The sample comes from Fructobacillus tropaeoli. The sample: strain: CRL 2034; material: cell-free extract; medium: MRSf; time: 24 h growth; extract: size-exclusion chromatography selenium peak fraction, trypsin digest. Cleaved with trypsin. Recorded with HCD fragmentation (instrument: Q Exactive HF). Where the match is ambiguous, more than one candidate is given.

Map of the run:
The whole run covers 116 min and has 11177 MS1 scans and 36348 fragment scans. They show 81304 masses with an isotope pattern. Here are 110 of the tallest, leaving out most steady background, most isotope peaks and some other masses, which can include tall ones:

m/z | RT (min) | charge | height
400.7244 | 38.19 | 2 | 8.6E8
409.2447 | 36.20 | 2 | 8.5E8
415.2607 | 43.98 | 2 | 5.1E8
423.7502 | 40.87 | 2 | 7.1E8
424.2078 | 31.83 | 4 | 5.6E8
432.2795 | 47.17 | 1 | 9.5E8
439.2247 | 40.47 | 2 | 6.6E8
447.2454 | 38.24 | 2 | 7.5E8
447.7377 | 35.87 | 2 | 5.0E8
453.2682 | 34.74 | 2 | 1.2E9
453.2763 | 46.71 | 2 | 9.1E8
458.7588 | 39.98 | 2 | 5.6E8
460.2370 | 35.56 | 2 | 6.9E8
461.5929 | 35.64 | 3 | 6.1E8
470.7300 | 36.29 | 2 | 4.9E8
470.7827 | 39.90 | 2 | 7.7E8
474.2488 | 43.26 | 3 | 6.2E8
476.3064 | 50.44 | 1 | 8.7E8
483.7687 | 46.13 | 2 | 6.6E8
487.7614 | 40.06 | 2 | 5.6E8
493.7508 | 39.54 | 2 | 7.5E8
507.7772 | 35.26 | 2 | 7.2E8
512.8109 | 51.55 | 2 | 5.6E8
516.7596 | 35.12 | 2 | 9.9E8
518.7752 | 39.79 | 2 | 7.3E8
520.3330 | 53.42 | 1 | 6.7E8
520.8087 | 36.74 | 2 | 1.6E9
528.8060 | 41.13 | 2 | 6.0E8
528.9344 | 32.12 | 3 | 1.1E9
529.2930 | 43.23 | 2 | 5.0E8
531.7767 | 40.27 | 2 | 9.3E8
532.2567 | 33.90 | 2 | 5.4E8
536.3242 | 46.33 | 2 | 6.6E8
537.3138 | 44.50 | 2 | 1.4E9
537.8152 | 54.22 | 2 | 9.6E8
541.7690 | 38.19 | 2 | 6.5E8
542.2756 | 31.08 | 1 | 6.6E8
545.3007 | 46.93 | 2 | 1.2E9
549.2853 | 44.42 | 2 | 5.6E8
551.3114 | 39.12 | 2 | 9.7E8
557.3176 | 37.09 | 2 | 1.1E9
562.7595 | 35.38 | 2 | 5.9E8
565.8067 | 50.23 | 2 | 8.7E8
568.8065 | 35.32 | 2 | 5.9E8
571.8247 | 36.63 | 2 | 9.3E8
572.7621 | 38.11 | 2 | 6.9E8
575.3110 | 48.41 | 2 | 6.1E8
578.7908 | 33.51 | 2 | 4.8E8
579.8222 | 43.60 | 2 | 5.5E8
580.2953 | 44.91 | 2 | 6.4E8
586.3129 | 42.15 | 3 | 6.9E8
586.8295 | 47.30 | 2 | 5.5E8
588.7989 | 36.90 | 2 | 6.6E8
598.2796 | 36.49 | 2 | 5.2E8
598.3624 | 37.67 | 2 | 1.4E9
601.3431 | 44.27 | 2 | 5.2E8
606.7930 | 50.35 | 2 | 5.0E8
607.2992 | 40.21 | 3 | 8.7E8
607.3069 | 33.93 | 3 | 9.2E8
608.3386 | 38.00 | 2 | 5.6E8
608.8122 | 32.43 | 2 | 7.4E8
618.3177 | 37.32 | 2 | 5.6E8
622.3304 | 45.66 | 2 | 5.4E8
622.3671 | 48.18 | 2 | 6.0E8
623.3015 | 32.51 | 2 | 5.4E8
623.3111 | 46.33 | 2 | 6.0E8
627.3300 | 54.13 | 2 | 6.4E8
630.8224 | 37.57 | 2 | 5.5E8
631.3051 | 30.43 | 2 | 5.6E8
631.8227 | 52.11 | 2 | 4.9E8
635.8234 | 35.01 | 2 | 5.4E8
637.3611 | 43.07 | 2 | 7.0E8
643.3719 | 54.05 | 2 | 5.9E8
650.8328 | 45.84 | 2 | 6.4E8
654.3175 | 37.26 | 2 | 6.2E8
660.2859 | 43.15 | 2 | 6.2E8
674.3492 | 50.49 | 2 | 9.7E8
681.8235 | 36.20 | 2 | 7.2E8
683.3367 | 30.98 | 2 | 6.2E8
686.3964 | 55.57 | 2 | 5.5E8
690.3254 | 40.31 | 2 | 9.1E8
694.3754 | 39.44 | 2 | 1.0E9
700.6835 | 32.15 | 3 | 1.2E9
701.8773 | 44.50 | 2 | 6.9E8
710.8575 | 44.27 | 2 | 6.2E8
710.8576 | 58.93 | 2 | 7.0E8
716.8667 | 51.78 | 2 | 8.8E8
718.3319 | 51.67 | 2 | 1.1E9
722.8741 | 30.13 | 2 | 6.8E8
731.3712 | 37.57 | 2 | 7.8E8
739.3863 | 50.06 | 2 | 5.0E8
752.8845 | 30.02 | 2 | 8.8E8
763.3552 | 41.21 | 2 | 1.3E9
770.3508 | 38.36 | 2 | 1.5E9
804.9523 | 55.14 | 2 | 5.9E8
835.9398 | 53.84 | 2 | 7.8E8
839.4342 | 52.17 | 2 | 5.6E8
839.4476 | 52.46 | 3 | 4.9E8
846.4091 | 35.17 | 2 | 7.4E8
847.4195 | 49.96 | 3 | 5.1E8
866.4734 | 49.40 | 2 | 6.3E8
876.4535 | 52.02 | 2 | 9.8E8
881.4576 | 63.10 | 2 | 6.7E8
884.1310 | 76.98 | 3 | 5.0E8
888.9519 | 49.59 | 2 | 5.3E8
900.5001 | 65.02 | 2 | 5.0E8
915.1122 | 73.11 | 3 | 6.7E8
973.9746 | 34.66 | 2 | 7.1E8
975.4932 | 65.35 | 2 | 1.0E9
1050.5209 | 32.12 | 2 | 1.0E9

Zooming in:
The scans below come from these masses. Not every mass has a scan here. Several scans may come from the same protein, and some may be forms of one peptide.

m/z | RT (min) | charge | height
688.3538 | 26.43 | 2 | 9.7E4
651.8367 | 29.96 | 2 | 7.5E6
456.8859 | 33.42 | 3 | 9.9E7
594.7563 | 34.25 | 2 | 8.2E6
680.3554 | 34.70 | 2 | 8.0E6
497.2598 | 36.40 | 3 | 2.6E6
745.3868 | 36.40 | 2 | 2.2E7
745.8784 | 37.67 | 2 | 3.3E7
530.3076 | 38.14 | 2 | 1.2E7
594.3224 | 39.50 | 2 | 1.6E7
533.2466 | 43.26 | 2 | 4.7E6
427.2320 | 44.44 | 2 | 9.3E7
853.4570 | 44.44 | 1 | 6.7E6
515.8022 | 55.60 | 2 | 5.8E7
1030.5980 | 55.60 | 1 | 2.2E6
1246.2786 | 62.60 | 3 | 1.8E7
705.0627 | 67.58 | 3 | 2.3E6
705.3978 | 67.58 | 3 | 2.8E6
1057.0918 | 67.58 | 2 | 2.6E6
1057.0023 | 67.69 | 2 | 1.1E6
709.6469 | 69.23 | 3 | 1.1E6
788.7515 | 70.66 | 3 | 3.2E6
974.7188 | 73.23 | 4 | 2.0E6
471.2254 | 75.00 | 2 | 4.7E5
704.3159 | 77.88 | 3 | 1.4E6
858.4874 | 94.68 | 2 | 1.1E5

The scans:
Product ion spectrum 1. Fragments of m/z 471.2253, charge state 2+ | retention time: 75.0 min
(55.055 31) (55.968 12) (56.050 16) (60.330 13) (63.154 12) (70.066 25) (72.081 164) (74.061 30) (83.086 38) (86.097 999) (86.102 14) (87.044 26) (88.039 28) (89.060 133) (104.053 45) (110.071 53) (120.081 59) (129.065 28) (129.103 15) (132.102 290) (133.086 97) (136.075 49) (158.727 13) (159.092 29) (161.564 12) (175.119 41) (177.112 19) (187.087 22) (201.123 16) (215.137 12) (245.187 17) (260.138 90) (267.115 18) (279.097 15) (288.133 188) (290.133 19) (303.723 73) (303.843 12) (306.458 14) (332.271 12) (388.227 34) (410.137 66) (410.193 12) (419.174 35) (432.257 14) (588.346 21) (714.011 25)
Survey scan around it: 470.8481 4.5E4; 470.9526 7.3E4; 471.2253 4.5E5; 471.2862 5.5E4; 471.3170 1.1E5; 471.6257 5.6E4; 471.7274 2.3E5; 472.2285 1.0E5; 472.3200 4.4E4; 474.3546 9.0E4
Candidate: TWMYDLL (confidence 75%)
From: ribonucleoside-diphosphate reductase (nrdF, A0A3F3HC31), if the peptide is right
Peak annotations:
86.097,Imm-L/I
132.102,y1
288.133,b2
260.138,a2
410.137,internal MYD
136.075,Imm-Y
104.053,Imm-M
419.174,b3
74.061,a1
159.092,Imm-W
88.039,Imm-D
245.187,y2
279.097,internal YD

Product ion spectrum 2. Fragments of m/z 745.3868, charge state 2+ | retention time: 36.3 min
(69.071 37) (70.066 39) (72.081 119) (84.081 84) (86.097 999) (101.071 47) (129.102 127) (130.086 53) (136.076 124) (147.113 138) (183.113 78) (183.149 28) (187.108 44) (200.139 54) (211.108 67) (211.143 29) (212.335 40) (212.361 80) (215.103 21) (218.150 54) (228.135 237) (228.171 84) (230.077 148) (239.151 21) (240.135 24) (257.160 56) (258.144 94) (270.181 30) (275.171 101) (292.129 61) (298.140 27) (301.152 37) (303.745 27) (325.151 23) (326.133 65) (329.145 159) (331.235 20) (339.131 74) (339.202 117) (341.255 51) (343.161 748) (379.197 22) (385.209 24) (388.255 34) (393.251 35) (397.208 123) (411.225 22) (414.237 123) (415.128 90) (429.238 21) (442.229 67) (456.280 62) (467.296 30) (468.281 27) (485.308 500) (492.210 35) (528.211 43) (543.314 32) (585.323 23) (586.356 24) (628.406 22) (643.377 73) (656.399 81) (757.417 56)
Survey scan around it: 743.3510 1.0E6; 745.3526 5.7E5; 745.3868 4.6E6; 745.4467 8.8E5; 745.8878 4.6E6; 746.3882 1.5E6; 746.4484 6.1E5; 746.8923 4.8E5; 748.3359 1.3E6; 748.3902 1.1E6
Candidate: INDVYQNGTPLQK (confidence 99%)
From: ribonucleoside-diphosphate reductase (nrdF, A0A3F3HC31)
Peak annotations:
86.097,Imm-L/I
343.161,b3
485.308,y4
228.135,b2
329.145,internal NDV
230.077,internal ND
147.113,y1
129.102,y1-H2O
136.076,Imm-Y
414.237,a4
72.081,Imm-V
339.202,internal PLQ
275.171,y2
258.144,y2-NH3
84.081,Imm-K-NH3
643.377,y6
442.229,b4
211.108,b2-NH3
326.133,b3-NH3
292.129,internal YQ
757.417,y7
257.160,y2-H2O
200.139,a2
130.086,y1-NH3
101.071,Imm-Q
187.108,internal DV-CO
70.066,Imm-P
492.210,internal NDVY
388.255,y3
467.296,y4-H2O
211.143,internal PL
183.149,internal PL-CO
468.281,y4-NH3
586.356,y5
325.151,b3-H2O
215.103,internal DV

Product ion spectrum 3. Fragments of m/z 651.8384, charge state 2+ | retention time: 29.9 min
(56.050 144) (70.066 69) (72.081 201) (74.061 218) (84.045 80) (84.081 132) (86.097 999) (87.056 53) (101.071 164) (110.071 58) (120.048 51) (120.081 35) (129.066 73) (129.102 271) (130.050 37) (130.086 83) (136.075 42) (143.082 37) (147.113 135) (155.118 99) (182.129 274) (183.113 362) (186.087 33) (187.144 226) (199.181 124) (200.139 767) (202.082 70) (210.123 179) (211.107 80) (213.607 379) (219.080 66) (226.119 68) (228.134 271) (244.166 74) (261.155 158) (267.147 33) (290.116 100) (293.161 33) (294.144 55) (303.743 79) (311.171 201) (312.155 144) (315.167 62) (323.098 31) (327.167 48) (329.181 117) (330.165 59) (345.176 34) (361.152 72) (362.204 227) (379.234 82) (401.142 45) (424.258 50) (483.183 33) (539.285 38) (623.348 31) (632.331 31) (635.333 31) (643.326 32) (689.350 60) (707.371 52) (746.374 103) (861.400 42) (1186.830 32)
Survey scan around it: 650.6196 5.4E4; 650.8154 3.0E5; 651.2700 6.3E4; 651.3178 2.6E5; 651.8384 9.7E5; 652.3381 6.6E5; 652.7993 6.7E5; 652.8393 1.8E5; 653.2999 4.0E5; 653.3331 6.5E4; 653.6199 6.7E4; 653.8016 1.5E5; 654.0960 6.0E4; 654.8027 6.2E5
Candidate: QVTIDGGGNVTNK (confidence 99%)
From: DUF4097 domain-containing protein (FTRO_0050400, A0A3F3H3L1)
Peak annotations:
86.097,Imm-L/I
200.139,a2
129.102,y1-H2O
228.134,b2
362.204,y3
74.061,Imm-T
311.171,b3-H2O
72.081,Imm-V
210.123,b2-H2O
101.071,a1
261.155,y2
312.155,b3-NH3
147.113,y1
84.081,Imm-K-NH3
329.181,b3
746.374,y8
130.086,y1-NH3
211.107,b2-NH3
84.045,Imm-Q-NH3
315.167,internal NVT
689.350,y7
330.165,internal TID
87.056,Imm-N
424.258,b4-H2O
861.400,y9
539.285,b5-H2O
345.176,y3-NH3
643.326,parent-NH3²⁺
632.331,y6

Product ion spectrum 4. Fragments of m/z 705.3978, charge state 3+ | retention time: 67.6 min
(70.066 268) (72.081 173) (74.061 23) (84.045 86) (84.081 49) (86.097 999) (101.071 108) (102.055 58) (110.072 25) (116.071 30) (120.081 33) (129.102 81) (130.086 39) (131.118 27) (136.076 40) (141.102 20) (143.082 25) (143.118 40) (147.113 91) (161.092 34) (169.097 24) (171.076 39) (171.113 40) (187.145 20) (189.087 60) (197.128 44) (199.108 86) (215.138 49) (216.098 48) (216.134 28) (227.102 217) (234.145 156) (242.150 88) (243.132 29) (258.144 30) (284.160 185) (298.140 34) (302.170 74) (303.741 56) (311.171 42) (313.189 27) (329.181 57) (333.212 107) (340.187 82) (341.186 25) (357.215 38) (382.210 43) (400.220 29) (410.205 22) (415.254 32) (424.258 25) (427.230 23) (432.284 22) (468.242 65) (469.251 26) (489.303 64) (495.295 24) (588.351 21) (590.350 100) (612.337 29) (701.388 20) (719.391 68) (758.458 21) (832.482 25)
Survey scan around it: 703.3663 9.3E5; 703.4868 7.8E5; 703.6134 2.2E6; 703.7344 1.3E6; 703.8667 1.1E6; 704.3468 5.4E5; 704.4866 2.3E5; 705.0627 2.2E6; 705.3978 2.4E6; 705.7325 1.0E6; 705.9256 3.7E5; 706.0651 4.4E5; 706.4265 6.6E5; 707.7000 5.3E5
Candidate: STLLNTLAPELQLETGVVSK picked at isotope +1 (confidence 99%)
From: Small ribosomal subunit biogenesis GTPase RsgA (rsgA, A0A3F3H102)
Peak annotations:
86.097,Imm-L/I
70.066,Imm-P
227.102,internal PE
284.160,b3-H2O
72.081,Imm-V
234.145,y2
101.071,Imm-Q
333.212,y3
590.350,y6
147.113,y1
242.150,internal LQ
84.045,Imm-E-H2O
199.108,internal PE-CO
340.187,internal PEL
129.102,y1-H2O
302.170,b3
719.391,y7
468.242,internal PELQ
489.303,y5
189.087,b2
102.055,Imm-E
329.181,internal LNT
215.138,internal TL
84.081,Imm-K-NH3
216.098,internal NT
197.128,internal TL-H2O
311.171,internal LNT-H2O
130.086,y1-NH3
171.076,b2-H2O
357.215,internal TGVV
161.092,a2
298.140,internal APE
415.254,b4
258.144,internal TGV
400.220,internal NTLA
243.132,internal EL
612.337,b6-H2O
216.134,y2-H2O
832.482,y8
169.097,internal AP
74.061,y1²⁺
432.284,y4
701.388,y7-H2O
187.145,internal TL-CO
141.102,internal AP-CO

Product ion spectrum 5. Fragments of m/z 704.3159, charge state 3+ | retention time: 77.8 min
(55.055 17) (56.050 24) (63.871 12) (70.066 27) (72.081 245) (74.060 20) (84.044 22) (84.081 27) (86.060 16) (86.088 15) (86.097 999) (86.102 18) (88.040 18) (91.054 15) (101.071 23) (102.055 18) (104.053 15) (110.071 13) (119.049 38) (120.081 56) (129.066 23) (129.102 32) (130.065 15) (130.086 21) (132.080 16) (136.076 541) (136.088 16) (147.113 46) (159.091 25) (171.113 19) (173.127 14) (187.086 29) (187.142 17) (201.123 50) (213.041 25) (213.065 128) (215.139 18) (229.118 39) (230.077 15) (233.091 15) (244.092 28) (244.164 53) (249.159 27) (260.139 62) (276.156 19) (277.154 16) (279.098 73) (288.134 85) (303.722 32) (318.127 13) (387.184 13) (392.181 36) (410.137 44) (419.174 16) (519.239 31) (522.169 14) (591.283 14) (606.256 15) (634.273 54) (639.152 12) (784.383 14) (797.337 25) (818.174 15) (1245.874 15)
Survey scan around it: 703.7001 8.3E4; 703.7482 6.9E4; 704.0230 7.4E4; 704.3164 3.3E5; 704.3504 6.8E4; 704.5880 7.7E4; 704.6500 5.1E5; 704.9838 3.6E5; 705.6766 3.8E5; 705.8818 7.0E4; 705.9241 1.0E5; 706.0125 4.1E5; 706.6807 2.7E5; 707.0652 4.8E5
Candidate: TWMYDLLYDLYDNEEK (confidence 90%)
From: ribonucleoside-diphosphate reductase (nrdF, A0A3F3HC31)
Peak annotations:
86.097,Imm-L/I
136.076,Imm-Y
288.134,b2
279.098,internal YD
260.139,a2
634.273,y5
201.123,internal DL-CO
147.113,y1
410.137,internal MYD
229.118,internal DL
392.181,internal YDL
129.102,y1-H2O
519.239,y4
244.092,internal NE
249.159,internal LY-CO
84.081,Imm-K-NH3
797.337,y6
159.091,Imm-W
84.044,Imm-E-H2O
130.086,y1-NH3
74.060,y1²⁺
276.156,y2
88.040,Imm-D
102.055,Imm-E
277.154,internal LY
419.174,b3
104.053,Imm-M
230.077,internal DN
318.127,internal WM
387.184,y3-H2O

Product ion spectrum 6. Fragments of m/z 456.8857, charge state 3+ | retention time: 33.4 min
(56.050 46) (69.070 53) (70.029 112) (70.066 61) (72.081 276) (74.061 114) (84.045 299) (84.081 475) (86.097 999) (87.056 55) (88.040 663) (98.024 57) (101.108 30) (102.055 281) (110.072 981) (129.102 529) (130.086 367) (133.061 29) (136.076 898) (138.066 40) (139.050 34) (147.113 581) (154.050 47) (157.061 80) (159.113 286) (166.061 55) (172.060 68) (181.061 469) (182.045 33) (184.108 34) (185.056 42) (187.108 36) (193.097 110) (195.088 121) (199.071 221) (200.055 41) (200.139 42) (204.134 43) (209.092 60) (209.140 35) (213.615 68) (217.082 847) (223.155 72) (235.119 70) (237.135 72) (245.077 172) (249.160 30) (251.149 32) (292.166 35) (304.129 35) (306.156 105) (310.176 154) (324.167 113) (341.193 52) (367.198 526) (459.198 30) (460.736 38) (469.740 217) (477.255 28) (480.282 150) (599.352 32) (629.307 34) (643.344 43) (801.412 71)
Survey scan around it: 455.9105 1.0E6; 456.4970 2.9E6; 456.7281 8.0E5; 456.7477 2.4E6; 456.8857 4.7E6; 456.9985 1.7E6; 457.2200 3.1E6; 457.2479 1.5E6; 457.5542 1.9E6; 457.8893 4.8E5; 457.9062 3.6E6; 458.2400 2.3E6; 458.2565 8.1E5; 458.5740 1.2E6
Candidate: DESVHGTYIGYK (confidence 99%)
From: ribonucleoside-diphosphate reductase (nrdF, A0A3F3HC31)
Peak annotations:
86.097,Imm-L/I
110.072,Imm-H
136.076,Imm-Y
217.082,a2
88.040,a1
147.113,y1
129.102,y1-H2O
367.198,y3
84.081,Imm-K-NH3
130.086,y1-NH3
84.045,Imm-E-H2O
159.113,internal SV-CO
102.055,Imm-E
72.081,Imm-V
469.740,y8²⁺
245.077,b2
310.176,y2
480.282,y4
195.088,internal HG
74.061,y1²⁺
324.167,internal SVH
306.156,internal SVH-H2O
237.135,internal VH
801.412,y7
643.344,y5
460.736,y8-H2O²⁺
187.108,internal SV
209.140,internal VH-CO
304.129,b6-H2O²⁺
292.166,y2-H2O
459.198,internal HGTY
101.108,Imm-K

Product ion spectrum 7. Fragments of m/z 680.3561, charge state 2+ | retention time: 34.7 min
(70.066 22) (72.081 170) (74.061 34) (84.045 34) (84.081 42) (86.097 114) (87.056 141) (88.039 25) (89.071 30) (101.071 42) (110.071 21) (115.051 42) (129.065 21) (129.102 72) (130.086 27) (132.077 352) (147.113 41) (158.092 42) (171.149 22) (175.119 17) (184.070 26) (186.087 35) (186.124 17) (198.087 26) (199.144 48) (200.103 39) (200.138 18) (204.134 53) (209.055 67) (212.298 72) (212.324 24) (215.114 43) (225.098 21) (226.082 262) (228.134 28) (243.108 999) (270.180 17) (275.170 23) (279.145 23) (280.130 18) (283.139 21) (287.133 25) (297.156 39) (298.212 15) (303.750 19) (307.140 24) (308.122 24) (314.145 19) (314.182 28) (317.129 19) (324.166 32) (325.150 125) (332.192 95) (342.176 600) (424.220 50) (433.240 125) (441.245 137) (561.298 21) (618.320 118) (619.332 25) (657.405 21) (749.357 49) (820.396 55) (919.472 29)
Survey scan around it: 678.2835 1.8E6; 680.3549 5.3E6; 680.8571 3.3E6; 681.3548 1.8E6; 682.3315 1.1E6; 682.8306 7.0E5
Candidate: NQVVVAMGQTGAGK (confidence 99%)
From: Small ribosomal subunit biogenesis GTPase RsgA (rsgA, A0A3F3H102)
Peak annotations:
243.108,b2
342.176,b3
226.082,b2-NH3
72.081,Imm-V
87.056,a1
441.245,b4
433.240,y5
325.150,b3-NH3
618.320,y7
332.192,y4
129.102,y1-H2O
820.396,y9
204.134,y2
424.220,b4-NH3
749.357,y8
199.144,internal VV
215.114,a2
158.092,internal GQ-CO
84.081,Imm-K-NH3
101.071,Imm-Q
147.113,y1
186.087,internal GQ
84.045,Imm-Q-NH3
74.061,Imm-T
324.166,b3-H2O
919.472,y10
228.134,internal QV
314.182,a3
130.086,y1-NH3
287.133,internal GQT
275.170,y3
171.149,internal VV-CO
129.065,internal GA
225.098,b2-H2O
561.298,y6
317.129,internal MGQ
200.138,internal QV-CO
186.124,y2-H2O
270.180,internal VVA
298.212,internal VVV

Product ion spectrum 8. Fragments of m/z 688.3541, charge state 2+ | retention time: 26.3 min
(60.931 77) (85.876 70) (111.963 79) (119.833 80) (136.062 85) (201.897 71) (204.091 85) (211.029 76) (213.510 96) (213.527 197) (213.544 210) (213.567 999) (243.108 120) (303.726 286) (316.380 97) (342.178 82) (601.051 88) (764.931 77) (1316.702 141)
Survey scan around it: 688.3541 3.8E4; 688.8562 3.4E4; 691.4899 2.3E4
Candidate: NQVVVAM[+15.9949]GQTGAGK (confidence 60%)
From: Small ribosomal subunit biogenesis GTPase RsgA (rsgA, A0A3F3H102), if the peptide is right
Peak annotations:
243.108,b2
342.178,b3

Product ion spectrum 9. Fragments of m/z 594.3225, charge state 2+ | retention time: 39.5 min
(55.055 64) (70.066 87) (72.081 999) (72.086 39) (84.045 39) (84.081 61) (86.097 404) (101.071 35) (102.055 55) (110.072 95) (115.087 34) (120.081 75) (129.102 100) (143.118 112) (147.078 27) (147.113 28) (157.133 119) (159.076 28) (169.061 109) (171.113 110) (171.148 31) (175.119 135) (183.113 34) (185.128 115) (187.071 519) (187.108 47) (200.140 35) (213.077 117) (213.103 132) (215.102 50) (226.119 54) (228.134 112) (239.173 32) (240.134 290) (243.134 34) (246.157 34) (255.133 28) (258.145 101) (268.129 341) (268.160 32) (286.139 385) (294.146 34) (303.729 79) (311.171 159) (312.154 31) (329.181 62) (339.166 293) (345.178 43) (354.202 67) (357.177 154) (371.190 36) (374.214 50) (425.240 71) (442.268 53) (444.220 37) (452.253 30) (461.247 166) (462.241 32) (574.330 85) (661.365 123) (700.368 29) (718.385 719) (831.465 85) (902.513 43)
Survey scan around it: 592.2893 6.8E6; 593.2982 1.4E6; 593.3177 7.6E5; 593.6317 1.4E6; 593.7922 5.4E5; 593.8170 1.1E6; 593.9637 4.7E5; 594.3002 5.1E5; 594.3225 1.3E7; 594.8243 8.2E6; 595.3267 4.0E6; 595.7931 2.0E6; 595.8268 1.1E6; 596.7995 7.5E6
Candidate: EGVALGSISQAR (confidence 99%)
From: Small ribosomal subunit biogenesis GTPase RsgA (rsgA, A0A3F3H102)
Peak annotations:
72.081,Imm-V
718.385,y7
187.071,b2
86.097,Imm-L/I
286.139,b3
268.129,b3-H2O
339.166,b4-H2O
461.247,y4
357.177,b4
175.119,y1
661.365,y6
157.133,internal AL-CO
185.128,internal AL
228.134,internal GVA
143.118,internal VA-CO
171.113,internal VA
169.061,b2-H2O
258.145,a3
831.465,y8
574.330,y5
329.181,a4
102.055,a1
374.214,y3
345.178,internal GSIS
902.513,y9
84.045,Imm-E-H2O
444.220,y4-NH3
101.071,Imm-Q
246.157,y2
452.253,b5-H2O
700.368,y7-H2O
159.076,a2

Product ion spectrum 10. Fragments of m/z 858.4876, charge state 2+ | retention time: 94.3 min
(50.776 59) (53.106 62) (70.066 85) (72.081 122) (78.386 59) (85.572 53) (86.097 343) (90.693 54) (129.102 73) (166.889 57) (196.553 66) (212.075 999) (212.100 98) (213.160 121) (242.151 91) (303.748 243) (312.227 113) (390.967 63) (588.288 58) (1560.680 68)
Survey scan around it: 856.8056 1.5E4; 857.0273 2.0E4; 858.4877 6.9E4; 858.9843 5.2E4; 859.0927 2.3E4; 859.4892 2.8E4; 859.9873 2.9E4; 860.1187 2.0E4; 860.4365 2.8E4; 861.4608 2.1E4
Candidate: not identified

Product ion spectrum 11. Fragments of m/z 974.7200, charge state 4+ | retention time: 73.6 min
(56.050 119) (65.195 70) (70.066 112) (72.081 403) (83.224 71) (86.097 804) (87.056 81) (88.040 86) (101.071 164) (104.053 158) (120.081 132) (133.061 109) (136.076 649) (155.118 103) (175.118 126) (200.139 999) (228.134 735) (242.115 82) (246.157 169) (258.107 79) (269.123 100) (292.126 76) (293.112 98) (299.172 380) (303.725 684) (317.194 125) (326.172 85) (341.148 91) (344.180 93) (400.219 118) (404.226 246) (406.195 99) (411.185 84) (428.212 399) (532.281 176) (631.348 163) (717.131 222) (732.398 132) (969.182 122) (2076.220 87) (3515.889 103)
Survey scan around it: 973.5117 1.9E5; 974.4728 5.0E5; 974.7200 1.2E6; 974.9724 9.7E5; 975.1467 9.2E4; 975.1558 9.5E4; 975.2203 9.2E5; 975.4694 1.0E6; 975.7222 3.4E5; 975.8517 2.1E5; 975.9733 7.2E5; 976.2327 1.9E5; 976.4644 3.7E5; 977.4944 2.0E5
Candidate: not identified
Part of the spectrum fits: NIAEPTMAYQGTQATSAVELYEMAYASTGLTVQSAAR, 4+, precursor 974.47. Ions: y1 175.118, b2 228.134, y2 246.157, b3 299.172, y3 317.194, y4 404.226, b4 428.212, y5 532.281, y6 631.348, y7 732.398

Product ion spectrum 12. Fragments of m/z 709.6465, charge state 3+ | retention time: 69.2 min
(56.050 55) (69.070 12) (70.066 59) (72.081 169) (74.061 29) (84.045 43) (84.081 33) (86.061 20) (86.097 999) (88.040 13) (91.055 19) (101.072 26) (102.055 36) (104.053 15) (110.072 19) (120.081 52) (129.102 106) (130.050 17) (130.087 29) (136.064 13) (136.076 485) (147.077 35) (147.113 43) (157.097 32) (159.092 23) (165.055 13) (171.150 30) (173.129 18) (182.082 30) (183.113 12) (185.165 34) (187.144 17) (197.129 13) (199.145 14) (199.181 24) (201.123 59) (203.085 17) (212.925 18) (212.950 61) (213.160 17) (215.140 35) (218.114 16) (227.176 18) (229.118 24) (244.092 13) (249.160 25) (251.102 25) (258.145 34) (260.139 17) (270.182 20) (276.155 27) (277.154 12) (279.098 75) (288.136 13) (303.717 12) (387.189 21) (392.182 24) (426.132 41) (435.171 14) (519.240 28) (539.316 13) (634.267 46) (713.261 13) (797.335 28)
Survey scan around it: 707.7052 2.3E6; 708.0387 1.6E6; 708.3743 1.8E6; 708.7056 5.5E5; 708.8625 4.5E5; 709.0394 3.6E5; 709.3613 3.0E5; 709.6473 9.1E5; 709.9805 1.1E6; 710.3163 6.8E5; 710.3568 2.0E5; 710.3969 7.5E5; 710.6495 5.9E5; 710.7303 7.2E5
Against scan 5, this peptide measures about 15.99 Da heavier. Shared peaks include that scan's b2, y1, y1²⁺, y2, y4, y5 and y6. Shifted by that mass: that scan's b3 to 435.171.
Candidate: TWM[+15.9949]YDLLYDLYDNEEK (confidence 99%)
From: ribonucleoside-diphosphate reductase (nrdF, A0A3F3HC31)
Peak annotations:
86.097,Imm-L/I
136.076,Imm-Y
129.102,y1-H2O
279.098,internal YD
201.123,internal DL-CO
634.267,y5
147.113,y1
84.045,Imm-E-H2O
426.132,internal M[+15.9949]YD
102.055,Imm-E
258.145,y2-H2O
84.081,Imm-K-NH3
130.087,y1-NH3
74.061,y1²⁺
519.240,y4
797.335,y6
276.155,y2
251.102,internal YD-CO
249.160,internal LY-CO
199.181,internal LL-CO
392.182,internal YDL
229.118,internal DL
159.092,Imm-W
387.189,y3-H2O
227.176,internal LL
260.139,a2
104.053,Imm-M
435.171,b3
288.136,b2
88.040,Imm-D
713.261,b5
244.092,internal NE
277.154,internal LY

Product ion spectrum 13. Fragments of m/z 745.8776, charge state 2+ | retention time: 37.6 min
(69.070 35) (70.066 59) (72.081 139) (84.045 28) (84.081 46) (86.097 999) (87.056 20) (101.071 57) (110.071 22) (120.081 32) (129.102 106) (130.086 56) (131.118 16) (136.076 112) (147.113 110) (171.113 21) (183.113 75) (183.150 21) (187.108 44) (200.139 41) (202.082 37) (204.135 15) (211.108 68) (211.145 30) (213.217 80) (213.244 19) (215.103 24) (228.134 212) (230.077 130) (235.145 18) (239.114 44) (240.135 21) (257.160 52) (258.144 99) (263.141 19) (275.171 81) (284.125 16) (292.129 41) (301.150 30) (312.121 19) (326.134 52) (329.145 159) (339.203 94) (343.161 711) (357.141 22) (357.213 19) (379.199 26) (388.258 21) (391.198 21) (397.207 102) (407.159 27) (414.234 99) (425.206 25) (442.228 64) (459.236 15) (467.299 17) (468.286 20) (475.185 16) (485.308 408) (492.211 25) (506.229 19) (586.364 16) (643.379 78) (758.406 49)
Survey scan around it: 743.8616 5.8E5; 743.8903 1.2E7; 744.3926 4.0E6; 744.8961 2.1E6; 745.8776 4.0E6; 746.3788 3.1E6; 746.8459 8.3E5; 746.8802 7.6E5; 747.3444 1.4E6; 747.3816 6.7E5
Relative to scan 2, the neutral mass is about 0.98 Da heavier. Recurring here: that scan's b2, b3, b4, y1, y2, y3, y4 and y6. Moved by the same mass: scan 2's y7 to 758.406.
Candidate: INDVYQN[+0.9840]GTPLQK (confidence 99%)
From: ribonucleoside-diphosphate reductase (nrdF, A0A3F3HC31)
Peak annotations:
86.097,Imm-L/I
343.161,b3
485.308,y4
228.134,b2
329.145,internal NDV
72.081,Imm-V
230.077,internal ND
136.076,Imm-Y
147.113,y1
129.102,y1-H2O
258.144,y2-NH3
414.234,a4
339.203,internal PLQ
275.171,y2
643.379,y6
211.108,b2-NH3
442.228,b4
70.066,Imm-P
101.071,Imm-Q
130.086,y1-NH3
326.134,b3-NH3
257.160,y2-H2O
758.406,y7
84.081,Imm-K-NH3
187.108,internal DV-CO
292.129,internal YQ
200.139,a2
202.082,internal ND-CO
211.145,internal PL
84.045,Imm-Q-NH3
407.159,internal YQN[+0.9840]
492.211,internal NDVY
425.206,b4-NH3
215.103,internal DV
183.150,internal PL-CO
391.198,internal VYQ
388.258,y3
87.056,Imm-N
468.286,y4-NH3
263.141,internal VY
235.145,internal VY-CO
467.299,y4-H2O

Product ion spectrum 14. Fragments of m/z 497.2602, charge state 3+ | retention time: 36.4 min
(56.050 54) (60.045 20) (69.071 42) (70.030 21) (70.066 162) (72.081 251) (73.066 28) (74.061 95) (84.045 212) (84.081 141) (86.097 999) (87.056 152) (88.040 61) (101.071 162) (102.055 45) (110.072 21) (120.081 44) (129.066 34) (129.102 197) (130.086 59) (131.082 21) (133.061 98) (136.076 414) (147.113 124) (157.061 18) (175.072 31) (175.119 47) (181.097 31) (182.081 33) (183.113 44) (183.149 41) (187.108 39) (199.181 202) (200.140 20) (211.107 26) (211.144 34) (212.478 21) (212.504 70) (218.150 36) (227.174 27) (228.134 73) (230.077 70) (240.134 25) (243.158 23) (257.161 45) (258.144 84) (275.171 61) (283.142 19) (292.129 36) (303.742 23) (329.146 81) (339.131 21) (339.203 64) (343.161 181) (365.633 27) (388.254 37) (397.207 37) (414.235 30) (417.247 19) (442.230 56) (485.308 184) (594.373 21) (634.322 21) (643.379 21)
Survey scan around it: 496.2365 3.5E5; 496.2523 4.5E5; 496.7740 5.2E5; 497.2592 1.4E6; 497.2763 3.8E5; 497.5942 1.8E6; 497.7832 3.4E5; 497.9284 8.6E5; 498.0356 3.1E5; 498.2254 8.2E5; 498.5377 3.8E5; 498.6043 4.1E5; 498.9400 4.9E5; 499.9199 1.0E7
The same neutral mass as scan 2, in a different charge state and at about the same time. Recurring here: that scan's b2, b3, b4, y1, y2, y3, y4 and y6.
Candidate: INDVYQNGTPLQK (confidence 99%)
From: ribonucleoside-diphosphate reductase (nrdF, A0A3F3HC31)
Peak annotations:
86.097,Imm-L/I
136.076,Imm-Y
72.081,Imm-V
84.045,Imm-Q-NH3
129.102,y1-H2O
485.308,y4
343.161,b3
70.066,Imm-P
101.071,Imm-Q
87.056,Imm-N
84.081,Imm-K-NH3
147.113,y1
74.061,y1²⁺
258.144,y2-NH3
329.146,internal NDV
228.134,b2
230.077,internal ND
339.203,internal PLQ
88.040,Imm-D
275.171,y2
130.086,y1-NH3
442.230,b4
257.161,y2-H2O
183.149,internal PL-CO
388.254,y3
292.129,internal YQ
211.144,internal PL
414.235,a4
211.107,b2-NH3
243.158,y4²⁺
643.379,y6
200.140,a2

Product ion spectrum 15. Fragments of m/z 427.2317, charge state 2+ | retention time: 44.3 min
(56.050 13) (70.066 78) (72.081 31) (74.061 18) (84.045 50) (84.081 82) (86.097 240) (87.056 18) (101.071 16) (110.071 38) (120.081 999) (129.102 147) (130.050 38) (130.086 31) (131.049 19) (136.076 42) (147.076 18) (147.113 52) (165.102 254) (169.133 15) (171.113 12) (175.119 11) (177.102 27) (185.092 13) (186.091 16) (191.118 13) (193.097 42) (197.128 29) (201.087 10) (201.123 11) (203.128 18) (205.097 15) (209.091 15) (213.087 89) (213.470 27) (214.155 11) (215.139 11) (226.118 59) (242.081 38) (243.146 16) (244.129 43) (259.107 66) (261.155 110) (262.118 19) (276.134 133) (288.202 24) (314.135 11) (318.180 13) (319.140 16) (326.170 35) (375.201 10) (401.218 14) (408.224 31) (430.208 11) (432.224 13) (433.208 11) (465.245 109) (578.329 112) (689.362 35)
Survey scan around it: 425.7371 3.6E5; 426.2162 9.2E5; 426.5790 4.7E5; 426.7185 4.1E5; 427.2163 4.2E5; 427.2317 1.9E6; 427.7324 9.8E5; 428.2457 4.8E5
Candidate: FQIGFNK (confidence 99%)
From: ribonucleoside-diphosphate reductase (nrdF, A0A3F3HC31)
Peak annotations:
120.081,Imm-F
86.097,Imm-L/I
129.102,y1-H2O
276.134,b2
578.329,y5
261.155,y2
465.245,y4
84.081,Imm-K-NH3
259.107,b2-NH3
147.113,y1
84.045,Imm-Q-NH3
244.129,y2-NH3
689.362,y6-NH3
408.224,y3
130.086,y1-NH3
177.102,internal GF-CO
262.118,internal FN
87.056,Imm-N
319.140,internal GFN
243.146,y2-H2O
101.071,Imm-Q
205.097,internal GF
318.180,internal IGF
432.224,internal IGFN
171.113,internal IG

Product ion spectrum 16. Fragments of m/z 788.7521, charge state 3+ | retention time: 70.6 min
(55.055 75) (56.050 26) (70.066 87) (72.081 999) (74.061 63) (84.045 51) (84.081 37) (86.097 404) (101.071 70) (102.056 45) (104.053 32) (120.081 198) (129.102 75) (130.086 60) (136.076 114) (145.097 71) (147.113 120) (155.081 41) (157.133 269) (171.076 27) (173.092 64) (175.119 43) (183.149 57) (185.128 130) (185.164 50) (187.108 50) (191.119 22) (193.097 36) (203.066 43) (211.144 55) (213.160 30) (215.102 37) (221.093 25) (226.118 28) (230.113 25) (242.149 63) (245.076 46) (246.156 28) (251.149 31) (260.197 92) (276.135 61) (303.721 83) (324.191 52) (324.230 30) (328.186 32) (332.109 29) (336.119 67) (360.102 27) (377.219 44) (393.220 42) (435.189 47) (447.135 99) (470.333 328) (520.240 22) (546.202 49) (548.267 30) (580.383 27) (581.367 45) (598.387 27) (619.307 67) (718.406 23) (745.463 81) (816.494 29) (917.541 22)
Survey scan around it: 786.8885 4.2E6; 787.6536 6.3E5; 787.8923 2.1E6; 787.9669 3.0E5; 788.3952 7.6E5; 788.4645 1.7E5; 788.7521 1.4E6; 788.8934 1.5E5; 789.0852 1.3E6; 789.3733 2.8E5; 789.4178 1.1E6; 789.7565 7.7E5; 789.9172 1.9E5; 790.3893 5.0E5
Candidate: AIGYDVIVSDEDVATAFQPILK (confidence 99%)
From: Small ribosomal subunit biogenesis GTPase RsgA (rsgA, A0A3F3H102)
Peak annotations:
72.081,Imm-V
86.097,Imm-L/I
470.333,y4
157.133,a2
120.081,Imm-F
185.128,b2
147.113,y1
136.076,Imm-Y
447.135,internal SDED
260.197,y2
70.066,Imm-P
745.463,y6
129.102,y1-H2O
145.097,internal AT-CO
101.071,Imm-Q
336.119,internal GYD
619.307,b6
173.092,internal AT
242.149,b3
74.061,y1²⁺
276.135,internal FQ
130.086,y1-NH3
183.149,internal PI-CO
211.144,internal PI
84.045,Imm-E-H2O
187.108,internal VS
185.164,internal VI-CO
435.189,internal GYDV
245.076,internal DE
102.056,Imm-E
581.367,y5-NH3
203.066,internal SD
155.081,internal AT-H2O
215.102,internal DV
84.081,Imm-K-NH3
193.097,internal GY-CO
328.186,internal DVI
213.160,internal VI
324.230,internal PIL
332.109,internal SDE
816.494,y7
226.118,internal QP
598.387,y5
360.102,internal DED
221.093,internal GY
917.541,y8
520.240,b5

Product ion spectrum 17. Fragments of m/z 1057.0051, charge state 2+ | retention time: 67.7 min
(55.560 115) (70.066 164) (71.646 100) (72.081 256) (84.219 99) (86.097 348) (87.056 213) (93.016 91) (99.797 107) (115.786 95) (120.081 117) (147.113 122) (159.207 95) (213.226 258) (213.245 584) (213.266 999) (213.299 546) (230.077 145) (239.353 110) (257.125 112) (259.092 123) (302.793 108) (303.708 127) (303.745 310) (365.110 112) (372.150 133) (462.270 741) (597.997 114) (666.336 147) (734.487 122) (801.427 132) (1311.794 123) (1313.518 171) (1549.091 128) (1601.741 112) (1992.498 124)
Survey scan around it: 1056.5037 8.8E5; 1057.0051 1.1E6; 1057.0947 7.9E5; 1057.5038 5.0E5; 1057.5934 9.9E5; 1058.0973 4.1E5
Candidate: no reliable match

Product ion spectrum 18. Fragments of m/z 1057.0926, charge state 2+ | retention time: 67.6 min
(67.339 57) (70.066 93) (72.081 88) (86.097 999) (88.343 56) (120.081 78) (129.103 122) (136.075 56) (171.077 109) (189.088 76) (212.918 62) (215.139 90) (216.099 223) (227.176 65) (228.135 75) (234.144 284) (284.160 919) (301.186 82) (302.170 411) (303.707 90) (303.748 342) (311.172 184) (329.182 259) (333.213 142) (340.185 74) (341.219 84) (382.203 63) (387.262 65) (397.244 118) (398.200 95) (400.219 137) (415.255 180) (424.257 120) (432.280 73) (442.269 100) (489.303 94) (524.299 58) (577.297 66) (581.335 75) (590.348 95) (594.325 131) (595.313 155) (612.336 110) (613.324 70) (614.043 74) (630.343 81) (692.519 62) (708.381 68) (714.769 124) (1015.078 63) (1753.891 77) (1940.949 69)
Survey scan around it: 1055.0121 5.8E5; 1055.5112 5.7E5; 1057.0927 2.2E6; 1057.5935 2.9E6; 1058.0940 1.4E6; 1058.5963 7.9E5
Candidate: STLLNTLAPELQLETGVVSK (confidence 90%)
From: Small ribosomal subunit biogenesis GTPase RsgA (rsgA, A0A3F3H102)
Peak annotations:
86.097,Imm-L/I
284.160,b3-H2O
302.170,b3
234.144,y2
329.182,internal LNT
216.099,internal NT
311.172,internal LNT-H2O
415.255,b4
333.213,y3
400.219,internal NTLA
129.103,y1-H2O
397.244,b4-H2O
612.336,b6-H2O
171.077,b2-H2O
590.348,y6
489.303,y5
70.066,Imm-P
215.139,internal TL
72.081,Imm-V
341.219,internal LLN
630.343,b6
189.088,b2
228.135,internal LN
340.185,internal PEL
432.280,y4
613.324,b6-NH3
227.176,internal LL
387.262,a4

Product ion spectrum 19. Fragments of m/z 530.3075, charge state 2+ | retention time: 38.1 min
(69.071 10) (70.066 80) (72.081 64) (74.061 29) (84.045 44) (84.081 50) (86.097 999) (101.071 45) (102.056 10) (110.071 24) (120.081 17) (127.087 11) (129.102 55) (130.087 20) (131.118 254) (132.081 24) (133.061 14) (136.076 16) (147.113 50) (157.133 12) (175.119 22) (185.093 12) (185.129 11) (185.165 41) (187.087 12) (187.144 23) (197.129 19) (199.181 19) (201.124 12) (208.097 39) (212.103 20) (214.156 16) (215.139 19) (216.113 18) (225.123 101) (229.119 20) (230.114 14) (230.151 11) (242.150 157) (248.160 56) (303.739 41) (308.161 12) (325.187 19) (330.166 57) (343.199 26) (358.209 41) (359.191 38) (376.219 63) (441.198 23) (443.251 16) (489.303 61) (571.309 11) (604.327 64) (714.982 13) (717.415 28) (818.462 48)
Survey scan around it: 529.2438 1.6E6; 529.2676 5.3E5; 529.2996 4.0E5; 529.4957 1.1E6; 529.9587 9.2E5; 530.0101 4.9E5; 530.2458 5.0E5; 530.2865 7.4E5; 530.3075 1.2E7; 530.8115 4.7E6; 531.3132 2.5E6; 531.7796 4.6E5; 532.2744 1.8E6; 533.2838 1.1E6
Candidate: LQTLDIQTK (confidence 99%)
From: DUF4097 domain-containing protein (FTRO_0050400, A0A3F3H3L1)
Peak annotations:
86.097,Imm-L/I
242.150,b2
225.123,b2-NH3
604.327,y5
376.219,y3
489.303,y4
330.166,internal TLD
248.160,y2
129.102,y1-H2O
147.113,y1
84.081,Imm-K-NH3
818.462,y7
101.071,Imm-Q
84.045,Imm-Q-NH3
358.209,y3-H2O
359.191,y3-NH3
74.061,Imm-T
717.415,y6
343.199,b3
187.144,internal TL-CO
130.087,y1-NH3
212.103,internal QT-H2O
229.119,internal LD
197.129,internal TL-H2O
325.187,b3-H2O
215.139,internal TL
214.156,a2
443.251,internal TLDI
230.114,internal QT
201.124,internal LD-CO
230.151,y2-H2O
571.309,b5

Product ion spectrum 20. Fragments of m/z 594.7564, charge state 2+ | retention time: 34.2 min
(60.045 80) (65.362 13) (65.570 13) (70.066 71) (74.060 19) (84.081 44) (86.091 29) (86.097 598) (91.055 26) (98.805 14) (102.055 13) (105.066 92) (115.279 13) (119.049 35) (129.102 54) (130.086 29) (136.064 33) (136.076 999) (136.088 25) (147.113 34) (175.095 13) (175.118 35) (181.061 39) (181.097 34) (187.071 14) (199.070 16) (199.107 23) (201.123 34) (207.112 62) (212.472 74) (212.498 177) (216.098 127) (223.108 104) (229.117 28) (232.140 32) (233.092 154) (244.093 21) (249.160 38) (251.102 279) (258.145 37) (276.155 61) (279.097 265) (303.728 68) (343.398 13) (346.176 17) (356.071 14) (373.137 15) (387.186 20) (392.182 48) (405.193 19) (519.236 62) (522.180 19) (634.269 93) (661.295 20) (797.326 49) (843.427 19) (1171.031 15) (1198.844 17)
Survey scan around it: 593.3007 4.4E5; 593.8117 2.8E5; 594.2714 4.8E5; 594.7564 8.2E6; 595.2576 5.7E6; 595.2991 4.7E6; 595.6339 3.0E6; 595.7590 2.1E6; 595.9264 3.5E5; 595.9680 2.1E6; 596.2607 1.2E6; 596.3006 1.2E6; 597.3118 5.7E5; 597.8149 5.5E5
Compared with scan 5, the neutral mass is about 922.43 Da lighter. Recurring here: scan 5's y1, y2, y4, y5 and y6.
Candidate: YDLYDNEEK (confidence 99%)
From: ribonucleoside-diphosphate reductase (nrdF, A0A3F3HC31)
Peak annotations:
136.076,Imm-Y
86.097,Imm-L/I
251.102,a2
279.097,b2
216.098,internal NE-CO
634.269,y5
519.236,y4
276.155,y2
129.102,y1-H2O
797.326,y6
392.182,b3
84.081,Imm-K-NH3
258.145,y2-H2O
147.113,y1
201.123,internal DL-CO
130.086,y1-NH3
229.117,internal DL
244.093,internal NE
387.186,y3-H2O
522.180,internal YDNE
405.193,y3
373.137,internal NEE
102.055,Imm-E

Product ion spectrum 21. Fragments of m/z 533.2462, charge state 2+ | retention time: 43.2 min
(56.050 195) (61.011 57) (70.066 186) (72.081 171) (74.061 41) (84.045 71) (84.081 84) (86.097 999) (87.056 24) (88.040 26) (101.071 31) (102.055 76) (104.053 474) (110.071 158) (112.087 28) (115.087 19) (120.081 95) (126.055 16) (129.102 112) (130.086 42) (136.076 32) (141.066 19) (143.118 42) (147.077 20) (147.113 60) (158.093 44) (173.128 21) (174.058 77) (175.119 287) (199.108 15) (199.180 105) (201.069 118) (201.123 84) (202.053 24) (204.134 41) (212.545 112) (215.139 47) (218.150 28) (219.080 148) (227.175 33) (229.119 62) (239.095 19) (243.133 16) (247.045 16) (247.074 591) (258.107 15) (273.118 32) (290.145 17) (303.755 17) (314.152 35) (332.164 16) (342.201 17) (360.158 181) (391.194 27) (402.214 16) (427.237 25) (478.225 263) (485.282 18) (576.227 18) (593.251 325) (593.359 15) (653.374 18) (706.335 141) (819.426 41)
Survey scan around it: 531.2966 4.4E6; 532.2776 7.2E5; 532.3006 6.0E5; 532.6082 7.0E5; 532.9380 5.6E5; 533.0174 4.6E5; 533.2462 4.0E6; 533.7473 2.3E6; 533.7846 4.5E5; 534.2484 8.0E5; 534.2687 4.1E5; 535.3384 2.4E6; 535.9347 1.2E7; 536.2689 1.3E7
Candidate: MDLLDSTDR (confidence 99%)
From: Small ribosomal subunit biogenesis GTPase RsgA (rsgA, A0A3F3H102)
Peak annotations:
86.097,Imm-L/I
247.074,b2
104.053,Imm-M
593.251,y5
175.119,y1
478.225,y4
360.158,b3
219.080,a2
706.335,y6
199.180,internal LL-CO
201.123,internal DL-CO
229.119,internal DL
158.093,y1-NH3
819.426,y7
74.061,Imm-T
227.175,internal LL
273.118,y2-NH3
112.087,Imm-R-NH3
391.194,y3
88.040,Imm-D
576.227,y5-NH3
290.145,y2
342.201,internal DLL
332.164,a3

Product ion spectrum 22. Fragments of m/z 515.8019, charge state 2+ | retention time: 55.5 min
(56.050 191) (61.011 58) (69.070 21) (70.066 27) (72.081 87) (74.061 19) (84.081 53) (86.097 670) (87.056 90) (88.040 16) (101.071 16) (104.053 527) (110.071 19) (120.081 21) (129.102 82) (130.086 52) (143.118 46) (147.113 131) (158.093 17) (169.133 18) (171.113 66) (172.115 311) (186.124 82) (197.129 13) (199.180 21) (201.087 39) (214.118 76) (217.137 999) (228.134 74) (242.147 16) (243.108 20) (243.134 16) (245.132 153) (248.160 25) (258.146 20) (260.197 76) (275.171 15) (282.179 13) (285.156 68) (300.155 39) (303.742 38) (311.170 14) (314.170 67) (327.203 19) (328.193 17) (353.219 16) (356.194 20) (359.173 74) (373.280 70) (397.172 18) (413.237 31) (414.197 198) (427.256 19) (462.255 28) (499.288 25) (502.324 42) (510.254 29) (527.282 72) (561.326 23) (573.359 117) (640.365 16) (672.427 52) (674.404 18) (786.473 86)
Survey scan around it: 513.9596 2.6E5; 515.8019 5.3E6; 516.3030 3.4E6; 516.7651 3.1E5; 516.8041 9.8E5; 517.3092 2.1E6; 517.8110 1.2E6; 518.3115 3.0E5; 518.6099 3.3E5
Candidate: MLNVAEIIK (confidence 99%)
From: ribonucleoside-diphosphate reductase (nrdF, A0A3F3HC31)
Peak annotations:
217.137,a2
86.097,Imm-L/I
104.053,Imm-M
414.197,internal NVAE
245.132,b2
147.113,y1
573.359,y5
87.056,Imm-N
72.081,Imm-V
786.473,y7
186.124,internal NV-CO
129.102,y1-H2O
214.118,internal NV
260.197,y2
228.134,internal LN
359.173,b3
373.280,y3
285.156,internal NVA
314.170,internal AEI
171.113,internal VA
84.081,Imm-K-NH3
672.427,y6
130.086,y1-NH3
143.118,internal VA-CO
502.324,y4
201.087,internal AE
300.155,internal VAE
413.237,internal VAEI
427.256,internal AEII
327.203,internal LNV
243.134,internal EI

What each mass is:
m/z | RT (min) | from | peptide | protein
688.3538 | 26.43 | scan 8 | NQVVVAM[+15.9949]GQTGAGK (uncertain) | rsgA, if the peptide is right
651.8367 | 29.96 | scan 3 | QVTIDGGGNVTNK | DUF4097 domain-containing protein (A0A3F3H3L1)
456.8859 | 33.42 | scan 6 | DESVHGTYIGYK | nrdF
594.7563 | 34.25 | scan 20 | YDLYDNEEK | nrdF
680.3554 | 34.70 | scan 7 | NQVVVAMGQTGAGK | rsgA
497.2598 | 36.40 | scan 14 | INDVYQNGTPLQK | nrdF
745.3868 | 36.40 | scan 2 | INDVYQNGTPLQK | nrdF
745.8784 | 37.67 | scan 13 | INDVYQN[+0.9840]GTPLQK | nrdF
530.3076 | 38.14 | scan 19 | LQTLDIQTK | DUF4097 domain-containing protein (A0A3F3H3L1)
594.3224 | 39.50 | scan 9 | EGVALGSISQAR | rsgA
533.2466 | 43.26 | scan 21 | MDLLDSTDR | rsgA
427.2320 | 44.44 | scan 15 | FQIGFNK | nrdF
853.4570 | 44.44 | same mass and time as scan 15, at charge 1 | FQIGFNK | nrdF
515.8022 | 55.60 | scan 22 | MLNVAEIIK | nrdF
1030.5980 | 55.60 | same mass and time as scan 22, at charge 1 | MLNVAEIIK | nrdF
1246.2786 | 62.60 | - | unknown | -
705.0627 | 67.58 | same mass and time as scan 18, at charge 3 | STLLNTLAPELQLETGVVSK | rsgA
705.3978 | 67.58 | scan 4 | STLLNTLAPELQLETGVVSK picked at isotope +1 | rsgA
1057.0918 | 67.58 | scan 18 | STLLNTLAPELQLETGVVSK | rsgA
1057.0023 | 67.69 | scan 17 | unknown | -
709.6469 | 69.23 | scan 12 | TWM[+15.9949]YDLLYDLYDNEEK | nrdF
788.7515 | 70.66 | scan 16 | AIGYDVIVSDEDVATAFQPILK | rsgA
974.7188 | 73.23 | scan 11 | unknown | -
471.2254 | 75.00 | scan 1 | TWMYDLL (uncertain) | nrdF, if the peptide is right
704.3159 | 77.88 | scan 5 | TWMYDLLYDLYDNEEK | nrdF
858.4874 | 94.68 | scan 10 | unknown | -

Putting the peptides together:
- Scans 2, 5, 6, 12, 13, 14, 15, 20 and 22: 6 peptides of ribonucleoside-diphosphate reductase (nrdF, A0A3F3HC31). These scans cover residues 143-155, 183-191, 196-214 and 225-240 of its 324 residues. Scan 1 may belong here too.
- Scans 3 and 19: 2 peptides of DUF4097 domain-containing protein (FTRO_0050400, A0A3F3H3L1). These scans cover residues 134-142 and 169-181 of its 232 residues.
- Scans 4, 7, 9, 16, 18 and 21: 5 peptides of Small ribosomal subunit biogenesis GTPase RsgA (rsgA, A0A3F3H102). These scans cover residues 114-122, 134-189 and 263-274 of its 301 residues. Scan 8 may belong here too.